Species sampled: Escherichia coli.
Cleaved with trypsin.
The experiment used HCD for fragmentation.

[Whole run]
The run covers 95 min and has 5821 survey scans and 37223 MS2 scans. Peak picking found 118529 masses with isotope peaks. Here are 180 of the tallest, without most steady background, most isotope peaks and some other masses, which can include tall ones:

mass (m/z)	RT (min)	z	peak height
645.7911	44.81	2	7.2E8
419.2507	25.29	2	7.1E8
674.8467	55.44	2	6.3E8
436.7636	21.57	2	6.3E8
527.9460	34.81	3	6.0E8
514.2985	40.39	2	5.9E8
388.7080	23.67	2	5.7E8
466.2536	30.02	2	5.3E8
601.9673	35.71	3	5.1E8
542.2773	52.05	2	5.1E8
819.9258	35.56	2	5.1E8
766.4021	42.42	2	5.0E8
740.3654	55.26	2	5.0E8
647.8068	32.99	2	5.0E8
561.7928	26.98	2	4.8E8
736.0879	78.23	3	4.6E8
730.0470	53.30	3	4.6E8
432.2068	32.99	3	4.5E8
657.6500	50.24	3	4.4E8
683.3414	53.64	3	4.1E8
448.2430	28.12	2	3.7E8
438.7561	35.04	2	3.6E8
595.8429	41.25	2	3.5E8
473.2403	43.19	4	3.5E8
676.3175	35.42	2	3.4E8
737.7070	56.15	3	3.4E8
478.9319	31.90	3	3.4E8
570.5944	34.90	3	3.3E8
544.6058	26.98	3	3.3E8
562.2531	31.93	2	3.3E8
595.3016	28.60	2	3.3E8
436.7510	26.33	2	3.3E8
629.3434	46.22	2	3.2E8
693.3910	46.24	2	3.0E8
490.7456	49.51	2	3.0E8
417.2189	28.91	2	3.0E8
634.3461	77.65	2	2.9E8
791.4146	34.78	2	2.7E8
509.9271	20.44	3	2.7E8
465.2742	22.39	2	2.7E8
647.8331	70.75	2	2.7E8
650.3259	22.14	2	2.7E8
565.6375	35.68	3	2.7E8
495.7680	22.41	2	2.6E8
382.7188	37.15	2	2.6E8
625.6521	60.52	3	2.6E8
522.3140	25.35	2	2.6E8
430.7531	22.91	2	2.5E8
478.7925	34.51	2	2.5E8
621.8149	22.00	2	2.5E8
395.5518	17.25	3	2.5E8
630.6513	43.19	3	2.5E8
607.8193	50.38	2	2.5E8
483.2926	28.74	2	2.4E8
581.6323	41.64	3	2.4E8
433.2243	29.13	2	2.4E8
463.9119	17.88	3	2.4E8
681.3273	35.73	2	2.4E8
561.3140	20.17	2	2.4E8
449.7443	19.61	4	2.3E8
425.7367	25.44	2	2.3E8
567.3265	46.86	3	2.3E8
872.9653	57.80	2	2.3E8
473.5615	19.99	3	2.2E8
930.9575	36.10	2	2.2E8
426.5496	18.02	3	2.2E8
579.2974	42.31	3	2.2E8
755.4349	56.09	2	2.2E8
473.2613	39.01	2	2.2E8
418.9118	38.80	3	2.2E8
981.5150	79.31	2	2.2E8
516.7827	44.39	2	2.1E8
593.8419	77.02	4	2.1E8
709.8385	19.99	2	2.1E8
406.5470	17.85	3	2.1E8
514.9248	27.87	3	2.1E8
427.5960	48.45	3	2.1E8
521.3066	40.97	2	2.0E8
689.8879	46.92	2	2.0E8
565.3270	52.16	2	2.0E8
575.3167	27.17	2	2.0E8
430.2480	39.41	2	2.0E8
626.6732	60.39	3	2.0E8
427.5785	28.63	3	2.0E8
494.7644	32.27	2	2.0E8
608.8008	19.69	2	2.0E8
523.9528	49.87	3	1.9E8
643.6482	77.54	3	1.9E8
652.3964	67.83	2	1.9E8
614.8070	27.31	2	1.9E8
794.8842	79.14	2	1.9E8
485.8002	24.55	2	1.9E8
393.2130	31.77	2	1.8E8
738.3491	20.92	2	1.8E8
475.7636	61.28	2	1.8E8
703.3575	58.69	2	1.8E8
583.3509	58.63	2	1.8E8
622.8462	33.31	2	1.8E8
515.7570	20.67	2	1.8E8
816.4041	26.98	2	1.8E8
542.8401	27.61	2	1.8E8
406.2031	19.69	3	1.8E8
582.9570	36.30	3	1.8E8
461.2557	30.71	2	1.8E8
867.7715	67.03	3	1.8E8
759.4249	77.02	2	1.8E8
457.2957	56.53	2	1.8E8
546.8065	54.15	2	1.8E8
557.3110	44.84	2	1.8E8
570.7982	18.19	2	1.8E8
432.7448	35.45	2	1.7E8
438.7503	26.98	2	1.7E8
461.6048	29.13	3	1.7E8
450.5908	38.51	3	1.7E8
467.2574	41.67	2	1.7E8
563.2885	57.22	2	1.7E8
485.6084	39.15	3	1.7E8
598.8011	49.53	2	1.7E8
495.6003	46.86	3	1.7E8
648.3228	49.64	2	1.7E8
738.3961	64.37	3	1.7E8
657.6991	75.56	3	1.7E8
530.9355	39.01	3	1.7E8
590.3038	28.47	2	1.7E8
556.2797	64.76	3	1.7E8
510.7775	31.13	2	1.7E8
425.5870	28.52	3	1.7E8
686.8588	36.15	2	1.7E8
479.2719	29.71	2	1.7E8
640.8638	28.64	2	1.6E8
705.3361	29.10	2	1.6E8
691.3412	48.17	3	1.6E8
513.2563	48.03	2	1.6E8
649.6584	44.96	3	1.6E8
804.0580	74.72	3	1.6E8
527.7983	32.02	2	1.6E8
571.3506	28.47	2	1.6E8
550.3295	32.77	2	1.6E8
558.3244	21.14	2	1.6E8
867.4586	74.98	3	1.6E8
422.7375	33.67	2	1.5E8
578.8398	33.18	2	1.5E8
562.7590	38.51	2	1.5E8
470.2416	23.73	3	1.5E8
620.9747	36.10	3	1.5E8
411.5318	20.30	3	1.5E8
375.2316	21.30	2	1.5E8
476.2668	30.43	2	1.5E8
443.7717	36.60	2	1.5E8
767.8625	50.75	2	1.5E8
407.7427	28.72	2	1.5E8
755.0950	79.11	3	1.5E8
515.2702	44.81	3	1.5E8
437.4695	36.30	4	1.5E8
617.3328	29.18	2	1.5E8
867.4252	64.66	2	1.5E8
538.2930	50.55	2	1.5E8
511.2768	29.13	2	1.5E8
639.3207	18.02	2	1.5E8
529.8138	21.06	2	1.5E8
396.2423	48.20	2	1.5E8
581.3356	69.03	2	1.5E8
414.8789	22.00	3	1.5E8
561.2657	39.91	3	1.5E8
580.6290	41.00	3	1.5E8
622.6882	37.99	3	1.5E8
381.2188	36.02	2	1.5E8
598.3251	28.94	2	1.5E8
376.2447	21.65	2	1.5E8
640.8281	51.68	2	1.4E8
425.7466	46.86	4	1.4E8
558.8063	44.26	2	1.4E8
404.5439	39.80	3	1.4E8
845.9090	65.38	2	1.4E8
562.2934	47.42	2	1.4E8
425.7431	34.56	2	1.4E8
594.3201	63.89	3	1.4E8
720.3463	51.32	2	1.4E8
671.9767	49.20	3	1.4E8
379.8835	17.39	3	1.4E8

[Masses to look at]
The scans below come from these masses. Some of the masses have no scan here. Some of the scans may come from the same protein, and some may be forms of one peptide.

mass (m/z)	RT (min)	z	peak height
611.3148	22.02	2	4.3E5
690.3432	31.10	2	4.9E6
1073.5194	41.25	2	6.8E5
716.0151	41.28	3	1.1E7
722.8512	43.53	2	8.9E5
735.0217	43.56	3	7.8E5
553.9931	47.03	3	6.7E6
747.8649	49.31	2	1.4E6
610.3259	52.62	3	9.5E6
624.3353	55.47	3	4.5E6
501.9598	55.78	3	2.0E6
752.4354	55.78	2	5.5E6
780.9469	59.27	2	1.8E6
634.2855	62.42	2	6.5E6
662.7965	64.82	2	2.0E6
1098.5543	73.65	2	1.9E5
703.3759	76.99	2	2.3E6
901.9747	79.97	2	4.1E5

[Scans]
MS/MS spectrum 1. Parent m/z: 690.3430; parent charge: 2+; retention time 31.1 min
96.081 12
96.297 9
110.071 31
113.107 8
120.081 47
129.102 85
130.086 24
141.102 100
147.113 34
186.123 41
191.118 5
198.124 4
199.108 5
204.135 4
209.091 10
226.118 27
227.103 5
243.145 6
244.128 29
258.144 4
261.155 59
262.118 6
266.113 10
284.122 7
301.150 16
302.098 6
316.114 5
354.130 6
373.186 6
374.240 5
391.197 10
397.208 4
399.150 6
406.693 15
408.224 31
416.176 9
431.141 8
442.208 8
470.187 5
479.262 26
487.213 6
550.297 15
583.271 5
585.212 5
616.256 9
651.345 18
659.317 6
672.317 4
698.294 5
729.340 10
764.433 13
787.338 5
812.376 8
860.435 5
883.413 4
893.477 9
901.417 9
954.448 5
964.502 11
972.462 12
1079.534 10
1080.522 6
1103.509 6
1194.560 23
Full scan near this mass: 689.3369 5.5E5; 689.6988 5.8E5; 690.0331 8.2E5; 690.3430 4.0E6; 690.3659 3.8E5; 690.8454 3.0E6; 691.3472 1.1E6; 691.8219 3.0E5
Top candidate: [Carbamidomethyl]-KDDAELTAAFNK
ID confidence: 0.85
Assignments: [(120.081, "immonium F"), (129.102, "y_1-H2O"), (130.086, "y_1-NH3"), (147.113, "y_1"), (186.123, "b_1"), (243.145, "y_2-H2O"), (244.128, "y_2-NH3"), (261.155, "y_2"), (262.118, "int. FN"), (284.122, "b_2-NH3"), (301.150, "b_2"), (302.098, "int. DDA"), (316.114, "int. DAE"), (391.197, "y_3-NH3"), (399.150, "b_3-NH3"), (406.693, "b_7-H2O²⁺"), (408.224, "y_3"), (416.176, "b_3"), (431.141, "int. DDAE"), (442.208, "b_8-H2O²⁺"), (470.187, "b_4-NH3"), (479.262, "y_4"), (487.213, "b_4"), (550.297, "y_5"), (616.256, "b_5"), (651.345, "y_6"), (729.340, "b_6"), (764.433, "y_7"), (812.376, "b_7-H2O"), (883.413, "b_8-H2O"), (893.477, "y_8"), (901.417, "b_8"), (954.448, "b_9-H2O"), (964.502, "y_9"), (972.462, "b_9"), (1079.534, "y_10"), (1194.560, "y_11")]

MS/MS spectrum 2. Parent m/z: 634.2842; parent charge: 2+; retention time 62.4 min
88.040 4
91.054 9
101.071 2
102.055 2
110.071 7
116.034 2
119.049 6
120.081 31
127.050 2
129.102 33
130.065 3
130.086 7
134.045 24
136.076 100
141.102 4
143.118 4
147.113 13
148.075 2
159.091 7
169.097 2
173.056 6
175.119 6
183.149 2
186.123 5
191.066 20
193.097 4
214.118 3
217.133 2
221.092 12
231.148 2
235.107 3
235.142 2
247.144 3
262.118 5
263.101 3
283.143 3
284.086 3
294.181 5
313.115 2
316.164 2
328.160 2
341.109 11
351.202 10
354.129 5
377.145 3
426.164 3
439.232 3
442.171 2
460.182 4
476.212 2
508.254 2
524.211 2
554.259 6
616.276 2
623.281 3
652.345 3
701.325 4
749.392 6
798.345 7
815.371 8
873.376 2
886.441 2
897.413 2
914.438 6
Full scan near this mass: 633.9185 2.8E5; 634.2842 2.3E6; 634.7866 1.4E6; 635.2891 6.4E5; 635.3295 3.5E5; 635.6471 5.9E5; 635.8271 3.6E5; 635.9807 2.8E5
Top candidate: KYFDFNVYGD
ID confidence: 0.99
Assignments: [(88.040, "immonium D"), (116.034, "y_1-H2O"), (120.081, "immonium F"), (134.045, "y_1"), (136.076, "immonium Y"), (173.056, "y_2-H2O"), (186.123, "int. NV-CO"), (191.066, "y_2"), (193.097, "int. YG-CO"), (214.118, "int. NV"), (221.092, "int. YG"), (235.107, "int. FD-CO"), (262.118, "int. FN"), (263.101, "int. FD"), (354.129, "y_3"), (377.145, "int. DFN"), (426.164, "int. YFD"), (439.232, "b_3"), (476.212, "int. DFNV"), (524.211, "int. FDFN"), (554.259, "b_4"), (701.325, "b_5"), (798.345, "b_6-NH3"), (815.371, "b_6"), (886.441, "a_7"), (897.413, "b_7-NH3"), (914.438, "b_7")]

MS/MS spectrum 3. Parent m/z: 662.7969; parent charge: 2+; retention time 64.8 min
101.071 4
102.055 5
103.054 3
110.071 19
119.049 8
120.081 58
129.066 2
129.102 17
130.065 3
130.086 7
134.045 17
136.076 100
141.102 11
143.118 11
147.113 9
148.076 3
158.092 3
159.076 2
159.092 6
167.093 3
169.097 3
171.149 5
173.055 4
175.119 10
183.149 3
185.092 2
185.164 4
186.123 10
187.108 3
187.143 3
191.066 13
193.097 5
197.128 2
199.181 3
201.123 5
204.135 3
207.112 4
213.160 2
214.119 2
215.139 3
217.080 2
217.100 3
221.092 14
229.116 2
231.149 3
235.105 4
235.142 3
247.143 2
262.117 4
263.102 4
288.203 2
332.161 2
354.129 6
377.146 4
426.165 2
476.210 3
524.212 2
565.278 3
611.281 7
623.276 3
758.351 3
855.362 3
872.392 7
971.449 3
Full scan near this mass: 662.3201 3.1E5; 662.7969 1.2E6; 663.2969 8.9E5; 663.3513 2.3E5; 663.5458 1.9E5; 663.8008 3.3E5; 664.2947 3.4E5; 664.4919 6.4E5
Compared with scan 2, the neutral mass is about 57.03 Da heavier. Shared peaks include scan 2's y_1, y_2 and y_3. Moved by the same mass: that scan's b_4 to 611.281, b_5 to 758.351, b_6 to 872.392.
Top candidate: [Carbamidomethyl]-KYFDFNVYGD
ID confidence: 0.85
Assignments: [(120.081, "immonium F"), (134.045, "y_1"), (136.076, "immonium Y"), (173.055, "y_2-H2O"), (186.123, "b_1"), (191.066, "y_2"), (193.097, "int. YG-CO"), (214.119, "int. NV"), (221.092, "int. YG"), (235.105, "int. FD-CO"), (262.117, "int. FN"), (263.102, "int. FD"), (332.161, "b_2-NH3"), (354.129, "y_3"), (377.146, "int. DFN"), (426.165, "int. YFD"), (476.210, "int. DFNV"), (524.212, "int. FDFN"), (611.281, "b_4"), (758.351, "b_5"), (855.362, "b_6-NH3"), (872.392, "b_6")]

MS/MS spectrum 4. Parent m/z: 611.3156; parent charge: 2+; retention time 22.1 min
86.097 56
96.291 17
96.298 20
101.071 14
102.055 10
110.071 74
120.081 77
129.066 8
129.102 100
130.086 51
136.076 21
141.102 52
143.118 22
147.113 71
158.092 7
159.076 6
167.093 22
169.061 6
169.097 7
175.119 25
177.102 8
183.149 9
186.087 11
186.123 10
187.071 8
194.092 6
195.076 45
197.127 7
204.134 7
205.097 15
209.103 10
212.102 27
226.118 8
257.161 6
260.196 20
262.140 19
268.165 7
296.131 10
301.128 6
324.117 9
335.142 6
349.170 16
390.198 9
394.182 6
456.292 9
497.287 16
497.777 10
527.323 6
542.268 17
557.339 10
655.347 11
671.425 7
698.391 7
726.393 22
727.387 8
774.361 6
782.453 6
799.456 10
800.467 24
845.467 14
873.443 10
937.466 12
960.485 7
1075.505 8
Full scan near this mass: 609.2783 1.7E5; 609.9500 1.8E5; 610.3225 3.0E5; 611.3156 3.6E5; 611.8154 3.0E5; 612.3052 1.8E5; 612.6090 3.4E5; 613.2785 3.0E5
Top candidate: RQQEIAFSDK
ID confidence: 0.99
Assignments: [(86.097, "immonium L/I"), (101.071, "immonium Q"), (102.055, "immonium E"), (120.081, "immonium F"), (129.102, "y_1-H2O"), (130.086, "y_1-NH3"), (147.113, "y_1"), (262.140, "y_2"), (349.170, "y_3"), (542.268, "b_4"), (655.347, "b_5"), (698.391, "a_6"), (726.393, "b_6"), (873.443, "b_7"), (937.466, "y_8"), (960.485, "b_8"), (1075.505, "b_9")]

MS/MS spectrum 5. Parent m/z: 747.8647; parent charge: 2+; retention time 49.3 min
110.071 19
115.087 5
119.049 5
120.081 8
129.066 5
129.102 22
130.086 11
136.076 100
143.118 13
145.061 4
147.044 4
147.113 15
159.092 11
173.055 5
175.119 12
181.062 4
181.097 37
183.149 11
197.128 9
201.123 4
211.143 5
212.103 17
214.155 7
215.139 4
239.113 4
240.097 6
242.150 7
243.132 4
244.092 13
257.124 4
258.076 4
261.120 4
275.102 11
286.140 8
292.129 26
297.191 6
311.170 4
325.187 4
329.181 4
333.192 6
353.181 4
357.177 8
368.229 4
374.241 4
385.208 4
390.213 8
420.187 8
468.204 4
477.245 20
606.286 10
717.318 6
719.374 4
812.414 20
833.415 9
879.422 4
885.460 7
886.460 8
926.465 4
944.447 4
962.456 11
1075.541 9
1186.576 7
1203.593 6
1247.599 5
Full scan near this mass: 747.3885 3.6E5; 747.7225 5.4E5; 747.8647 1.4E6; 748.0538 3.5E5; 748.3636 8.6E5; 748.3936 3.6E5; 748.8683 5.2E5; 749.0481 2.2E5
Top candidate: YQQLENLESGWK
ID confidence: 0.99
Assignments: [(129.102, "y_1-H2O"), (130.086, "y_1-NH3"), (136.076, "immonium Y"), (145.061, "int. SG"), (147.113, "y_1"), (159.092, "immonium W"), (214.155, "int. QL-CO"), (215.139, "int. LE-CO"), (242.150, "int. QL"), (243.132, "int. LE"), (244.092, "int. EN"), (257.124, "int. QQ"), (275.102, "b_2-NH3"), (292.129, "b_2"), (333.192, "y_2"), (357.177, "int. LEN"), (390.213, "y_3"), (420.187, "b_3"), (477.245, "y_4"), (606.286, "y_5"), (719.374, "y_6"), (833.415, "y_7"), (944.447, "y_8-H2O"), (962.456, "y_8"), (1075.541, "y_9"), (1186.576, "y_10-NH3"), (1203.593, "y_10")]

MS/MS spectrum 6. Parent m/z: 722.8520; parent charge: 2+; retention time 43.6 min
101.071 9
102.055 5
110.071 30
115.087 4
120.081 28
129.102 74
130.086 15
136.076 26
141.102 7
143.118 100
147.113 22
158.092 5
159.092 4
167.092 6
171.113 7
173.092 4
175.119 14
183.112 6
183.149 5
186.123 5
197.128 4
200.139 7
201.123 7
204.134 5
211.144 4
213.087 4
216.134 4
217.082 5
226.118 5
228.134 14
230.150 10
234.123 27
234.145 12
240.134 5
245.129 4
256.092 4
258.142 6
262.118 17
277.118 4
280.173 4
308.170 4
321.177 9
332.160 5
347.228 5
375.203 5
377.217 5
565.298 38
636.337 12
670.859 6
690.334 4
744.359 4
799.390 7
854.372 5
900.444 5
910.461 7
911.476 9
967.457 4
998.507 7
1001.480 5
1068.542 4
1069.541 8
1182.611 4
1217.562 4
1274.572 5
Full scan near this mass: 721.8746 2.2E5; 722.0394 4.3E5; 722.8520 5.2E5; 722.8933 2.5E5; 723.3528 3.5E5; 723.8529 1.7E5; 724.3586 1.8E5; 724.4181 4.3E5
Top candidate: [Carbamidomethyl]-IGTDTTYAPFSSK
ID confidence: 0.85
Assignments: [(120.081, "immonium F"), (129.102, "y_1-H2O"), (130.086, "y_1-NH3"), (136.076, "immonium Y"), (143.118, "a_1"), (147.113, "y_1"), (171.113, "b_1"), (200.139, "a_2"), (216.134, "y_2-H2O"), (217.082, "int. TD"), (228.134, "b_2"), (234.145, "y_2"), (245.129, "int. PF"), (321.177, "y_3"), (332.160, "int. YAP"), (565.298, "y_5"), (636.337, "y_6"), (799.390, "y_7"), (900.444, "y_8"), (1001.480, "y_9"), (1217.562, "y_11"), (1274.572, "y_12")]

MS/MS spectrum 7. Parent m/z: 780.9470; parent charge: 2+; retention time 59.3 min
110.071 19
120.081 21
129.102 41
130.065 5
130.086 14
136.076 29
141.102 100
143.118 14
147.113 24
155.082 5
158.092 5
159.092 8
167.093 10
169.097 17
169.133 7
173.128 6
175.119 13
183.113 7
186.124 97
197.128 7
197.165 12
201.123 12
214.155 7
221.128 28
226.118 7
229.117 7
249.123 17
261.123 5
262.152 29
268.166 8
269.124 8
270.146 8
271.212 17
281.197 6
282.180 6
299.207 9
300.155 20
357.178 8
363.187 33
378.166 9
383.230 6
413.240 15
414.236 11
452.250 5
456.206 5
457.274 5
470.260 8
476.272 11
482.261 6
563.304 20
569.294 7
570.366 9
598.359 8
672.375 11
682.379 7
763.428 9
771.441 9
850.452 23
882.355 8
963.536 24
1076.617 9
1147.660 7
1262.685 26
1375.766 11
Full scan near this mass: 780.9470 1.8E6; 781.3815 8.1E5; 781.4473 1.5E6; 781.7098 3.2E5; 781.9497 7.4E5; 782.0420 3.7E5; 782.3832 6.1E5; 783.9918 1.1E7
Top candidate: [Carbamidomethyl]-KIDAIISSLSITDK
ID confidence: 0.85
Assignments: [(129.102, "y_1-H2O"), (130.086, "y_1-NH3"), (147.113, "y_1"), (186.124, "b_1"), (271.212, "a_2"), (281.197, "b_2-H2O"), (282.180, "b_2-NH3"), (299.207, "b_2"), (300.155, "int. IDA"), (363.187, "y_3"), (413.240, "int. IDAI"), (414.236, "b_3"), (476.272, "y_4"), (563.304, "y_5"), (570.366, "a_5"), (598.359, "b_5"), (850.452, "y_8"), (963.536, "y_9"), (1076.617, "y_10"), (1147.660, "y_11"), (1262.685, "y_12"), (1375.766, "y_13")]

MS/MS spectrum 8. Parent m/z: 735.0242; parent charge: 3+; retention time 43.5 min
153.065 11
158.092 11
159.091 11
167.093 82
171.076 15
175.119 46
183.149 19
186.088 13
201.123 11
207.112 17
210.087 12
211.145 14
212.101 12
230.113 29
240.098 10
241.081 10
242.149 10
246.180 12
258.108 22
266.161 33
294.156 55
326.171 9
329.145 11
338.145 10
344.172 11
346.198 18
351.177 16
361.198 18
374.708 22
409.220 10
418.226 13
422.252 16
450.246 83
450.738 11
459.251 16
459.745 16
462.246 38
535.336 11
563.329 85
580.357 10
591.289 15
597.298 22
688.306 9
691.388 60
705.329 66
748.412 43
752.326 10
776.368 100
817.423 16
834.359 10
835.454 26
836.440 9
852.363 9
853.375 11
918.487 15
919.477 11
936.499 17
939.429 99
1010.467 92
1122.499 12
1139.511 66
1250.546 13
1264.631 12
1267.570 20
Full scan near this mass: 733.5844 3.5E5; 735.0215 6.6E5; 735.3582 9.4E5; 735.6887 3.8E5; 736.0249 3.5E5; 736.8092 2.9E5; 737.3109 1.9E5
Top candidate: H[Carbamidomethyl]VGVLQGSTQEAYANETWR
ID confidence: 0.45
Not ruled out: [Carbamidomethyl]-HVGVLQGSTQEAYANETWR (0.25)
The fragments leave the site open.
Assignments (first sequence): [(158.092, "y_1-NH3"), (159.091, "immonium W"), (167.093, "a_1"), (175.119, "y_1"), (186.088, "int. QG"), (212.101, "int. TQ-H2O"), (230.113, "int. TQ"), (240.098, "int. QE-H2O"), (242.149, "int. LQ"), (258.108, "int. QE"), (266.161, "a_2"), (294.156, "b_2"), (329.145, "int. QEA"), (344.172, "y_2-NH3"), (346.198, "b_6²⁺"), (351.177, "b_3"), (361.198, "y_2"), (374.708, "b_7²⁺"), (409.220, "b_8-H2O²⁺"), (418.226, "b_8²⁺"), (422.252, "a_4"), (450.246, "b_4"), (459.745, "b_9-H2O²⁺"), (462.246, "y_3"), (535.336, "a_5"), (563.329, "b_5"), (591.289, "y_4"), (597.298, "b_11²⁺"), (688.306, "y_5-NH3"), (691.388, "b_6"), (705.329, "y_5"), (748.412, "b_7"), (776.368, "y_6"), (918.487, "b_9-H2O"), (939.429, "y_7"), (1010.467, "y_8"), (1139.511, "y_9"), (1250.546, "y_10-NH3"), (1264.631, "b_12"), (1267.570, "y_10")]

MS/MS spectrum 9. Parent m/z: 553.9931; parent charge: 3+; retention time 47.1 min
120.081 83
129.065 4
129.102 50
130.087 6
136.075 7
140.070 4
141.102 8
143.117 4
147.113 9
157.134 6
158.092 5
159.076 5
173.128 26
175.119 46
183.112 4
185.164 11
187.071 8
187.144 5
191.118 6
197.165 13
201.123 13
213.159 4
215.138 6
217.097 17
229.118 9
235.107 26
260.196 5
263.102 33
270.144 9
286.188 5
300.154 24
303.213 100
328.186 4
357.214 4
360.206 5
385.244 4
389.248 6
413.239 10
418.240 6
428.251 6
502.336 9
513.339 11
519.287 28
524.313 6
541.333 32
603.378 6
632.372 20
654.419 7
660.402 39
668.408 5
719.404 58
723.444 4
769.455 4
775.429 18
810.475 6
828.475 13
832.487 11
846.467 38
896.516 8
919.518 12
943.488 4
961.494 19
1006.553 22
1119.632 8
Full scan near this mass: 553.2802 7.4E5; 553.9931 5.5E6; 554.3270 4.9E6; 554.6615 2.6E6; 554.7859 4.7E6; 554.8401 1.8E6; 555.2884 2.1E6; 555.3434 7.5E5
Top candidate: KIDAIISSLSITDKR
ID confidence: 0.99
Assignments: [(158.092, "y_1-NH3"), (159.076, "int. DA-CO"), (173.128, "int. IS-CO"), (175.119, "y_1"), (183.112, "int. IS-H2O"), (187.071, "int. DA"), (187.144, "int. IT-CO"), (201.123, "int. IS"), (215.138, "int. IT"), (229.118, "int. ID"), (286.188, "y_2-NH3"), (300.154, "int. IDA"), (303.213, "y_2"), (357.214, "b_3"), (360.206, "y_6²⁺"), (385.244, "int. AIIS"), (413.239, "int. IDAI"), (418.240, "y_3"), (428.251, "b_4"), (513.339, "a_5"), (519.287, "y_4"), (541.333, "b_5"), (632.372, "y_5"), (654.419, "b_6"), (719.404, "y_6"), (723.444, "b_7-H2O"), (810.475, "b_8-H2O"), (828.475, "b_8"), (832.487, "y_7"), (919.518, "y_8"), (1006.553, "y_9"), (1119.632, "y_10")]
Probably co-isolated: FDADGTLTLR [z=2] - b_2 263.102, y_3 389.248, y_4 502.336, y_5 603.378, y_6 660.402, y_7 775.429, y_8 846.467, y_9 961.494

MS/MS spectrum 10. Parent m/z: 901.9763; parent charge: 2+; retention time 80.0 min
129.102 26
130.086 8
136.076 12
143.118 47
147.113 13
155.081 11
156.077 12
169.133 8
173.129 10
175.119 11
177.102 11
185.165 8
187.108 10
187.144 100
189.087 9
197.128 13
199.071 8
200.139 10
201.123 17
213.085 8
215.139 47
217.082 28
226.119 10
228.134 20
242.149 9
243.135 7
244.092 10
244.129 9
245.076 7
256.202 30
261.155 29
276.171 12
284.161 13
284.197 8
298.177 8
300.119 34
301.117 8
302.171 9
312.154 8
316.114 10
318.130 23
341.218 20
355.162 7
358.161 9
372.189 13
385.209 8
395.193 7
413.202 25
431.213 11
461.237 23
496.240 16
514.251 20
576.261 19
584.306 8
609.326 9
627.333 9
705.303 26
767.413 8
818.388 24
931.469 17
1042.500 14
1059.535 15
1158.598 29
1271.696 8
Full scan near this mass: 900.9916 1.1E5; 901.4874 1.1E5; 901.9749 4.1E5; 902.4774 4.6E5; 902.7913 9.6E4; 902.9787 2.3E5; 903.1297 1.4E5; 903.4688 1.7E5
Top candidate: TLSETIVQLIEDAENK
ID confidence: 0.99
Assignments: [(129.102, "y_1-H2O"), (130.086, "y_1-NH3"), (147.113, "y_1"), (173.129, "int. LS-CO"), (187.144, "a_2"), (189.087, "int. SE-CO"), (197.128, "b_2-H2O"), (199.071, "int. SE-H2O"), (200.139, "int. VQ-CO"), (201.123, "int. LS"), (215.139, "b_2"), (217.082, "int. SE"), (228.134, "int. VQ"), (242.149, "int. QL"), (243.135, "int. IE"), (244.092, "int. EN"), (244.129, "y_2-NH3"), (245.076, "int. ED"), (261.155, "y_2"), (284.161, "b_3-H2O"), (300.119, "int. SET-H2O"), (302.171, "b_3"), (316.114, "int. EDA"), (318.130, "int. SET"), (341.218, "int. IVQ"), (358.161, "int. IED"), (372.189, "y_3-H2O"), (413.202, "b_4-H2O"), (431.213, "b_4"), (461.237, "y_4"), (514.251, "b_5-H2O"), (576.261, "y_5"), (627.333, "b_6-H2O"), (705.303, "y_6"), (818.388, "y_7"), (931.469, "y_8"), (1042.500, "y_9-NH3"), (1059.535, "y_9"), (1158.598, "y_10")]

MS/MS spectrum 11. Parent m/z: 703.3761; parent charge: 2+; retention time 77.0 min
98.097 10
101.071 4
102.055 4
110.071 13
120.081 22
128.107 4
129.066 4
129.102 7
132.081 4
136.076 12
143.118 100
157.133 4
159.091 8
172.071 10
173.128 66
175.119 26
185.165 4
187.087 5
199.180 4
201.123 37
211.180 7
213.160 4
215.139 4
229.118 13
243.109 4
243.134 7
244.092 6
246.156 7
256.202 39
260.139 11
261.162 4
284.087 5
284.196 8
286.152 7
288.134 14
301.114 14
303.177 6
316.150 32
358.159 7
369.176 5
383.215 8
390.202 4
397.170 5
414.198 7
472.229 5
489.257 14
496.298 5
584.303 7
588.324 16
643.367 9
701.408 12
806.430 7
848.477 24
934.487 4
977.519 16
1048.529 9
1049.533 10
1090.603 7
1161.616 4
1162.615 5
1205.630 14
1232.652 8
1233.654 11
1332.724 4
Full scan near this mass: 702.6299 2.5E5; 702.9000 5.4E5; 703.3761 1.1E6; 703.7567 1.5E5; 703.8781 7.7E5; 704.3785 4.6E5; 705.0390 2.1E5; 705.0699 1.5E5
Top candidate: SIDLEFIVWQR
ID confidence: 0.99
Assignments: [(101.071, "immonium Q"), (102.055, "immonium E"), (120.081, "immonium F"), (159.091, "immonium W"), (173.128, "a_2"), (175.119, "y_1"), (185.165, "int. IV-CO"), (201.123, "b_2"), (213.160, "int. IV"), (215.139, "int. LE-CO"), (229.118, "int. ID"), (243.134, "int. LE"), (261.162, "int. FI"), (286.152, "y_2-NH3"), (303.177, "y_2"), (316.150, "b_3"), (358.159, "int. DLE"), (390.202, "int. LEF"), (472.229, "y_3-NH3"), (489.257, "y_3"), (588.324, "y_4"), (701.408, "y_5"), (848.477, "y_6"), (977.519, "y_7"), (1090.603, "y_8"), (1205.630, "y_9")]

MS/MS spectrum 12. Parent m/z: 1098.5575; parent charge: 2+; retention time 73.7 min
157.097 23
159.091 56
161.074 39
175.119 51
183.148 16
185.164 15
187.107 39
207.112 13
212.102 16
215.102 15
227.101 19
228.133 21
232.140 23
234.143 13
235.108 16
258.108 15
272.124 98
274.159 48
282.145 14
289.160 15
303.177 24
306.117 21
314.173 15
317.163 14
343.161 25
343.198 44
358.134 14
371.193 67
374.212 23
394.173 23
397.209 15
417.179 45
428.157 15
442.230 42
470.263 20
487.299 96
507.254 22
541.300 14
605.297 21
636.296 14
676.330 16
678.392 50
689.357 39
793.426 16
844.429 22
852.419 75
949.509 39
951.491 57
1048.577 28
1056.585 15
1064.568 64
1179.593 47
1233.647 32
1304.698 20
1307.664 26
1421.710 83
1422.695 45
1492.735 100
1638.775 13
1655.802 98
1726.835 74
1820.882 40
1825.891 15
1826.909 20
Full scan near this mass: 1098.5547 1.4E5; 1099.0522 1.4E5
Top candidate: GVDVVAYANQDLVYSDLAAGR
ID confidence: 0.90
Assignments: [(157.097, "b_2"), (175.119, "y_1"), (187.107, "int. VD-CO"), (207.112, "int. AY-CO"), (215.102, "int. VD"), (232.140, "y_2"), (235.108, "int. AY"), (272.124, "b_3"), (303.177, "y_3"), (314.173, "int. VDV"), (343.198, "a_4"), (358.134, "int. NQD"), (371.193, "b_4"), (374.212, "y_4"), (470.263, "b_5"), (487.299, "y_5"), (541.300, "b_6"), (689.357, "y_7"), (852.419, "y_8"), (951.491, "y_9"), (1064.568, "y_10"), (1179.593, "y_11"), (1307.664, "y_12"), (1421.710, "y_13"), (1492.735, "y_14"), (1638.775, "y_15-NH3"), (1655.802, "y_15"), (1726.835, "y_16"), (1825.891, "y_17"), (1826.909, "y_17 M+1")]

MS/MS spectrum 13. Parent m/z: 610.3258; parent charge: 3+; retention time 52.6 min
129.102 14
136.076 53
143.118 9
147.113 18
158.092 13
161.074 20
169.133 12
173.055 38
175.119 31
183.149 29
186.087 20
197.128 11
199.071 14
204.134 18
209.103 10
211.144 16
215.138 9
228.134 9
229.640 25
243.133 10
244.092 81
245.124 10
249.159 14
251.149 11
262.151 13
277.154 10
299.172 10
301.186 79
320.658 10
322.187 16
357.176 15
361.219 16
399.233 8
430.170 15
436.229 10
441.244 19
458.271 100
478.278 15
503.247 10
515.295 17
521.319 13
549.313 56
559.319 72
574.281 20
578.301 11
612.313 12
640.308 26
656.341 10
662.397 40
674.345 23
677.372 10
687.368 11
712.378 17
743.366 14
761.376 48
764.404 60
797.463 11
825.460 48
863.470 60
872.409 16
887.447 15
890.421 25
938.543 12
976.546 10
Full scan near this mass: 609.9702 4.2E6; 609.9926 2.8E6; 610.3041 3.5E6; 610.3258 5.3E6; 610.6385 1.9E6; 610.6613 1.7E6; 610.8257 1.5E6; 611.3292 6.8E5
Top candidate: LNLHAIYLESDTPVSR selected as M+1
ID confidence: 0.99
Assignments: [(136.076, "immonium Y"), (158.092, "y_1-NH3"), (169.133, "int. PV-CO"), (175.119, "y_1"), (197.128, "int. PV"), (209.103, "int. HA"), (215.138, "int. LE-CO"), (228.134, "b_2"), (229.640, "y_4²⁺"), (243.133, "int. LE"), (245.124, "y_2-NH3"), (249.159, "int. IY-CO"), (251.149, "int. LH"), (262.151, "y_2"), (277.154, "int. IY"), (322.187, "int. LHA"), (361.219, "y_3"), (436.229, "int. NLHA"), (441.244, "y_4-NH3"), (458.271, "y_4"), (478.278, "b_4"), (521.319, "a_5"), (549.313, "b_5"), (559.319, "y_5"), (656.341, "y_6-H2O"), (662.397, "b_6"), (674.345, "y_6"), (743.366, "y_7-H2O"), (761.376, "y_7"), (797.463, "a_7"), (825.460, "b_7"), (872.409, "y_8-H2O"), (890.421, "y_8"), (938.543, "b_8")]

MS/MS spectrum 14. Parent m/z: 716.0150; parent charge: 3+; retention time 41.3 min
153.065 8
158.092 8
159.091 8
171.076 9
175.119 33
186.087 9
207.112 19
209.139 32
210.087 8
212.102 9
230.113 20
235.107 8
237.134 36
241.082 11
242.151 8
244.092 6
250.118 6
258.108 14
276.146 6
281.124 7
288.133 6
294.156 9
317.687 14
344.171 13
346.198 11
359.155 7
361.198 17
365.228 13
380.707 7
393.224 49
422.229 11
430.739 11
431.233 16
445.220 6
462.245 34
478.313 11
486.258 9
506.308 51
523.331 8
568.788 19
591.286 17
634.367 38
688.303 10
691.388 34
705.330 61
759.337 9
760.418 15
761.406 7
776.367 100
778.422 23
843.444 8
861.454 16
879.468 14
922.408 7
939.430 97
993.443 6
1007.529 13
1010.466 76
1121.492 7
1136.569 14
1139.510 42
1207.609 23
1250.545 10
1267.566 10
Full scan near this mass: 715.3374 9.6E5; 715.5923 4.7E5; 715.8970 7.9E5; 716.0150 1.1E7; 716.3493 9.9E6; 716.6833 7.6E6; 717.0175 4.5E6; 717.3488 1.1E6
Top candidate: HVGVLQGSTQEAYANETWR
ID confidence: 0.99
Assignments: [(158.092, "y_1-NH3"), (159.091, "immonium W"), (175.119, "y_1"), (186.087, "int. QG"), (207.112, "int. AY-CO"), (209.139, "a_2"), (212.102, "int. TQ-H2O"), (230.113, "int. TQ"), (235.107, "int. AY"), (237.134, "b_2"), (242.151, "int. LQ"), (244.092, "int. NE"), (258.108, "int. QE"), (276.146, "b_3-H2O"), (288.133, "int. TW"), (294.156, "b_3"), (317.687, "b_6²⁺"), (344.171, "y_2-NH3"), (346.198, "b_7²⁺"), (359.155, "int. TQE"), (361.198, "y_2"), (365.228, "a_4"), (380.707, "b_8-H2O²⁺"), (393.224, "b_4"), (431.233, "b_9-H2O²⁺"), (445.220, "y_3-NH3"), (462.245, "y_3"), (478.313, "a_5"), (506.308, "b_5"), (568.788, "b_11²⁺"), (591.286, "y_4"), (634.367, "b_6"), (688.303, "y_5-NH3"), (691.388, "b_7"), (705.330, "y_5"), (759.337, "y_6-NH3"), (776.367, "y_6"), (778.422, "b_8"), (861.454, "b_9-H2O"), (879.468, "b_9"), (922.408, "y_7-NH3"), (939.430, "y_7"), (993.443, "y_8-NH3"), (1007.529, "b_10"), (1010.466, "y_8"), (1121.492, "y_9-H2O"), (1136.569, "b_11"), (1139.510, "y_9"), (1207.609, "b_12"), (1250.545, "y_10-NH3"), (1267.566, "y_10")]

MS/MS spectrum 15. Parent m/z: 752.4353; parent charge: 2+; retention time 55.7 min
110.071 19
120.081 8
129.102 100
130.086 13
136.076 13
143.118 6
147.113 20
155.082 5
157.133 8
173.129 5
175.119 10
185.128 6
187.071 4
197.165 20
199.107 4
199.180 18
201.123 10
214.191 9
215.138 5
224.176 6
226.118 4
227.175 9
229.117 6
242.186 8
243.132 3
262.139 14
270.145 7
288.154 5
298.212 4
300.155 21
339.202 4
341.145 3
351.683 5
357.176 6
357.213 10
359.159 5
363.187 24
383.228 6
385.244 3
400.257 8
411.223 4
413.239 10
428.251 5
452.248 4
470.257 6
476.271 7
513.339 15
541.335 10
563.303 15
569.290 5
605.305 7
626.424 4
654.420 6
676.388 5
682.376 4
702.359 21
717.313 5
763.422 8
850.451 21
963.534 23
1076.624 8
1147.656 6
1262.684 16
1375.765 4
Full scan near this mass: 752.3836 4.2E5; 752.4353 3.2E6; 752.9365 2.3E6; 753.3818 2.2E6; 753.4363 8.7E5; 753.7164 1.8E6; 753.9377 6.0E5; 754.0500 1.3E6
Relative to scan 7, the neutral mass is about 57.02 Da lighter. Recurring here: scan 7's y_4, y_5, y_8, y_9, y_10, y_11, y_12 and y_13. Moved by the same mass: scan 7's b_2 to 242.186, b_3 to 357.213, b_5 to 541.335.
Top candidate: KIDAIISSLSITDK
ID confidence: 0.99
Assignments: [(129.102, "y_1-H2O"), (130.086, "y_1-NH3"), (147.113, "y_1"), (214.191, "a_2"), (224.176, "b_2-H2O"), (242.186, "b_2"), (262.139, "y_2"), (270.145, "int. ISS-H2O"), (288.154, "int. ISS"), (298.212, "int. AII"), (300.155, "int. IDA"), (339.202, "b_3-H2O"), (357.213, "b_3"), (363.187, "y_3"), (385.244, "int. AIIS"), (400.257, "a_4"), (411.223, "b_4-NH3"), (413.239, "int. IDAI"), (428.251, "b_4"), (476.271, "y_4"), (513.339, "a_5"), (541.335, "b_5"), (563.303, "y_5"), (626.424, "a_6"), (654.420, "b_6"), (676.388, "y_6"), (763.422, "y_7"), (850.451, "y_8"), (963.534, "y_9"), (1076.624, "y_10"), (1147.656, "y_11"), (1262.684, "y_12"), (1375.765, "y_13")]

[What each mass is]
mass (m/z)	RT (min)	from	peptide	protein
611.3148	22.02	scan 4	RQQEIAFSDK	argT
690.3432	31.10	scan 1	[Carbamidomethyl]-KDDAELTAAFNK	argT
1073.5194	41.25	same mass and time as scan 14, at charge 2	HVGVLQGSTQEAYANETWR	argT
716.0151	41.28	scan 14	HVGVLQGSTQEAYANETWR	argT
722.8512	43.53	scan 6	[Carbamidomethyl]-IGTDTTYAPFSSK	argT
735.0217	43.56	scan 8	H[Carbamidomethyl]VGVLQGSTQEAYANETWR (only a guess)	argT, if the peptide is right
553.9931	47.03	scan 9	KIDAIISSLSITDKR	argT
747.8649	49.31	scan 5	YQQLENLESGWK	matP
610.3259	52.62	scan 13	LNLHAIYLESDTPVSR selected as M+1	rhaA
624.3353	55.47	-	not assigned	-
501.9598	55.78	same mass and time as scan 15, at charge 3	KIDAIISSLSITDK	argT
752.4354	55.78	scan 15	KIDAIISSLSITDK	argT
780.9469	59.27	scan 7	[Carbamidomethyl]-KIDAIISSLSITDK	argT
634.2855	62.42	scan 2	KYFDFNVYGD	argT
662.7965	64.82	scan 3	[Carbamidomethyl]-KYFDFNVYGD	argT
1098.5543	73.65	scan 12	GVDVVAYANQDLVYSDLAAGR	argT
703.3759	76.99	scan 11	SIDLEFIVWQR	matP
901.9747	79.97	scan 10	TLSETIVQLIEDAENK	matP

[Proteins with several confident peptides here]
- Scans 1, 2, 3, 4, 6, 7, 9, 12, 14 and 15: 8 peptides of Lysine/arginine/ornithine-binding periplasmic protein (argT, P09551). These scans cover residues 30-42, 85-108, 135-153, 156-176, 223-234 and 251-260 of its 260 residues. Scan 8 may belong here too.
- Scans 5, 10 and 11: 3 peptides of Macrodomain Ter protein (matP, P0A8N1). These scans cover residues 3-14, 93-103 and 114-129 of its 150 residues.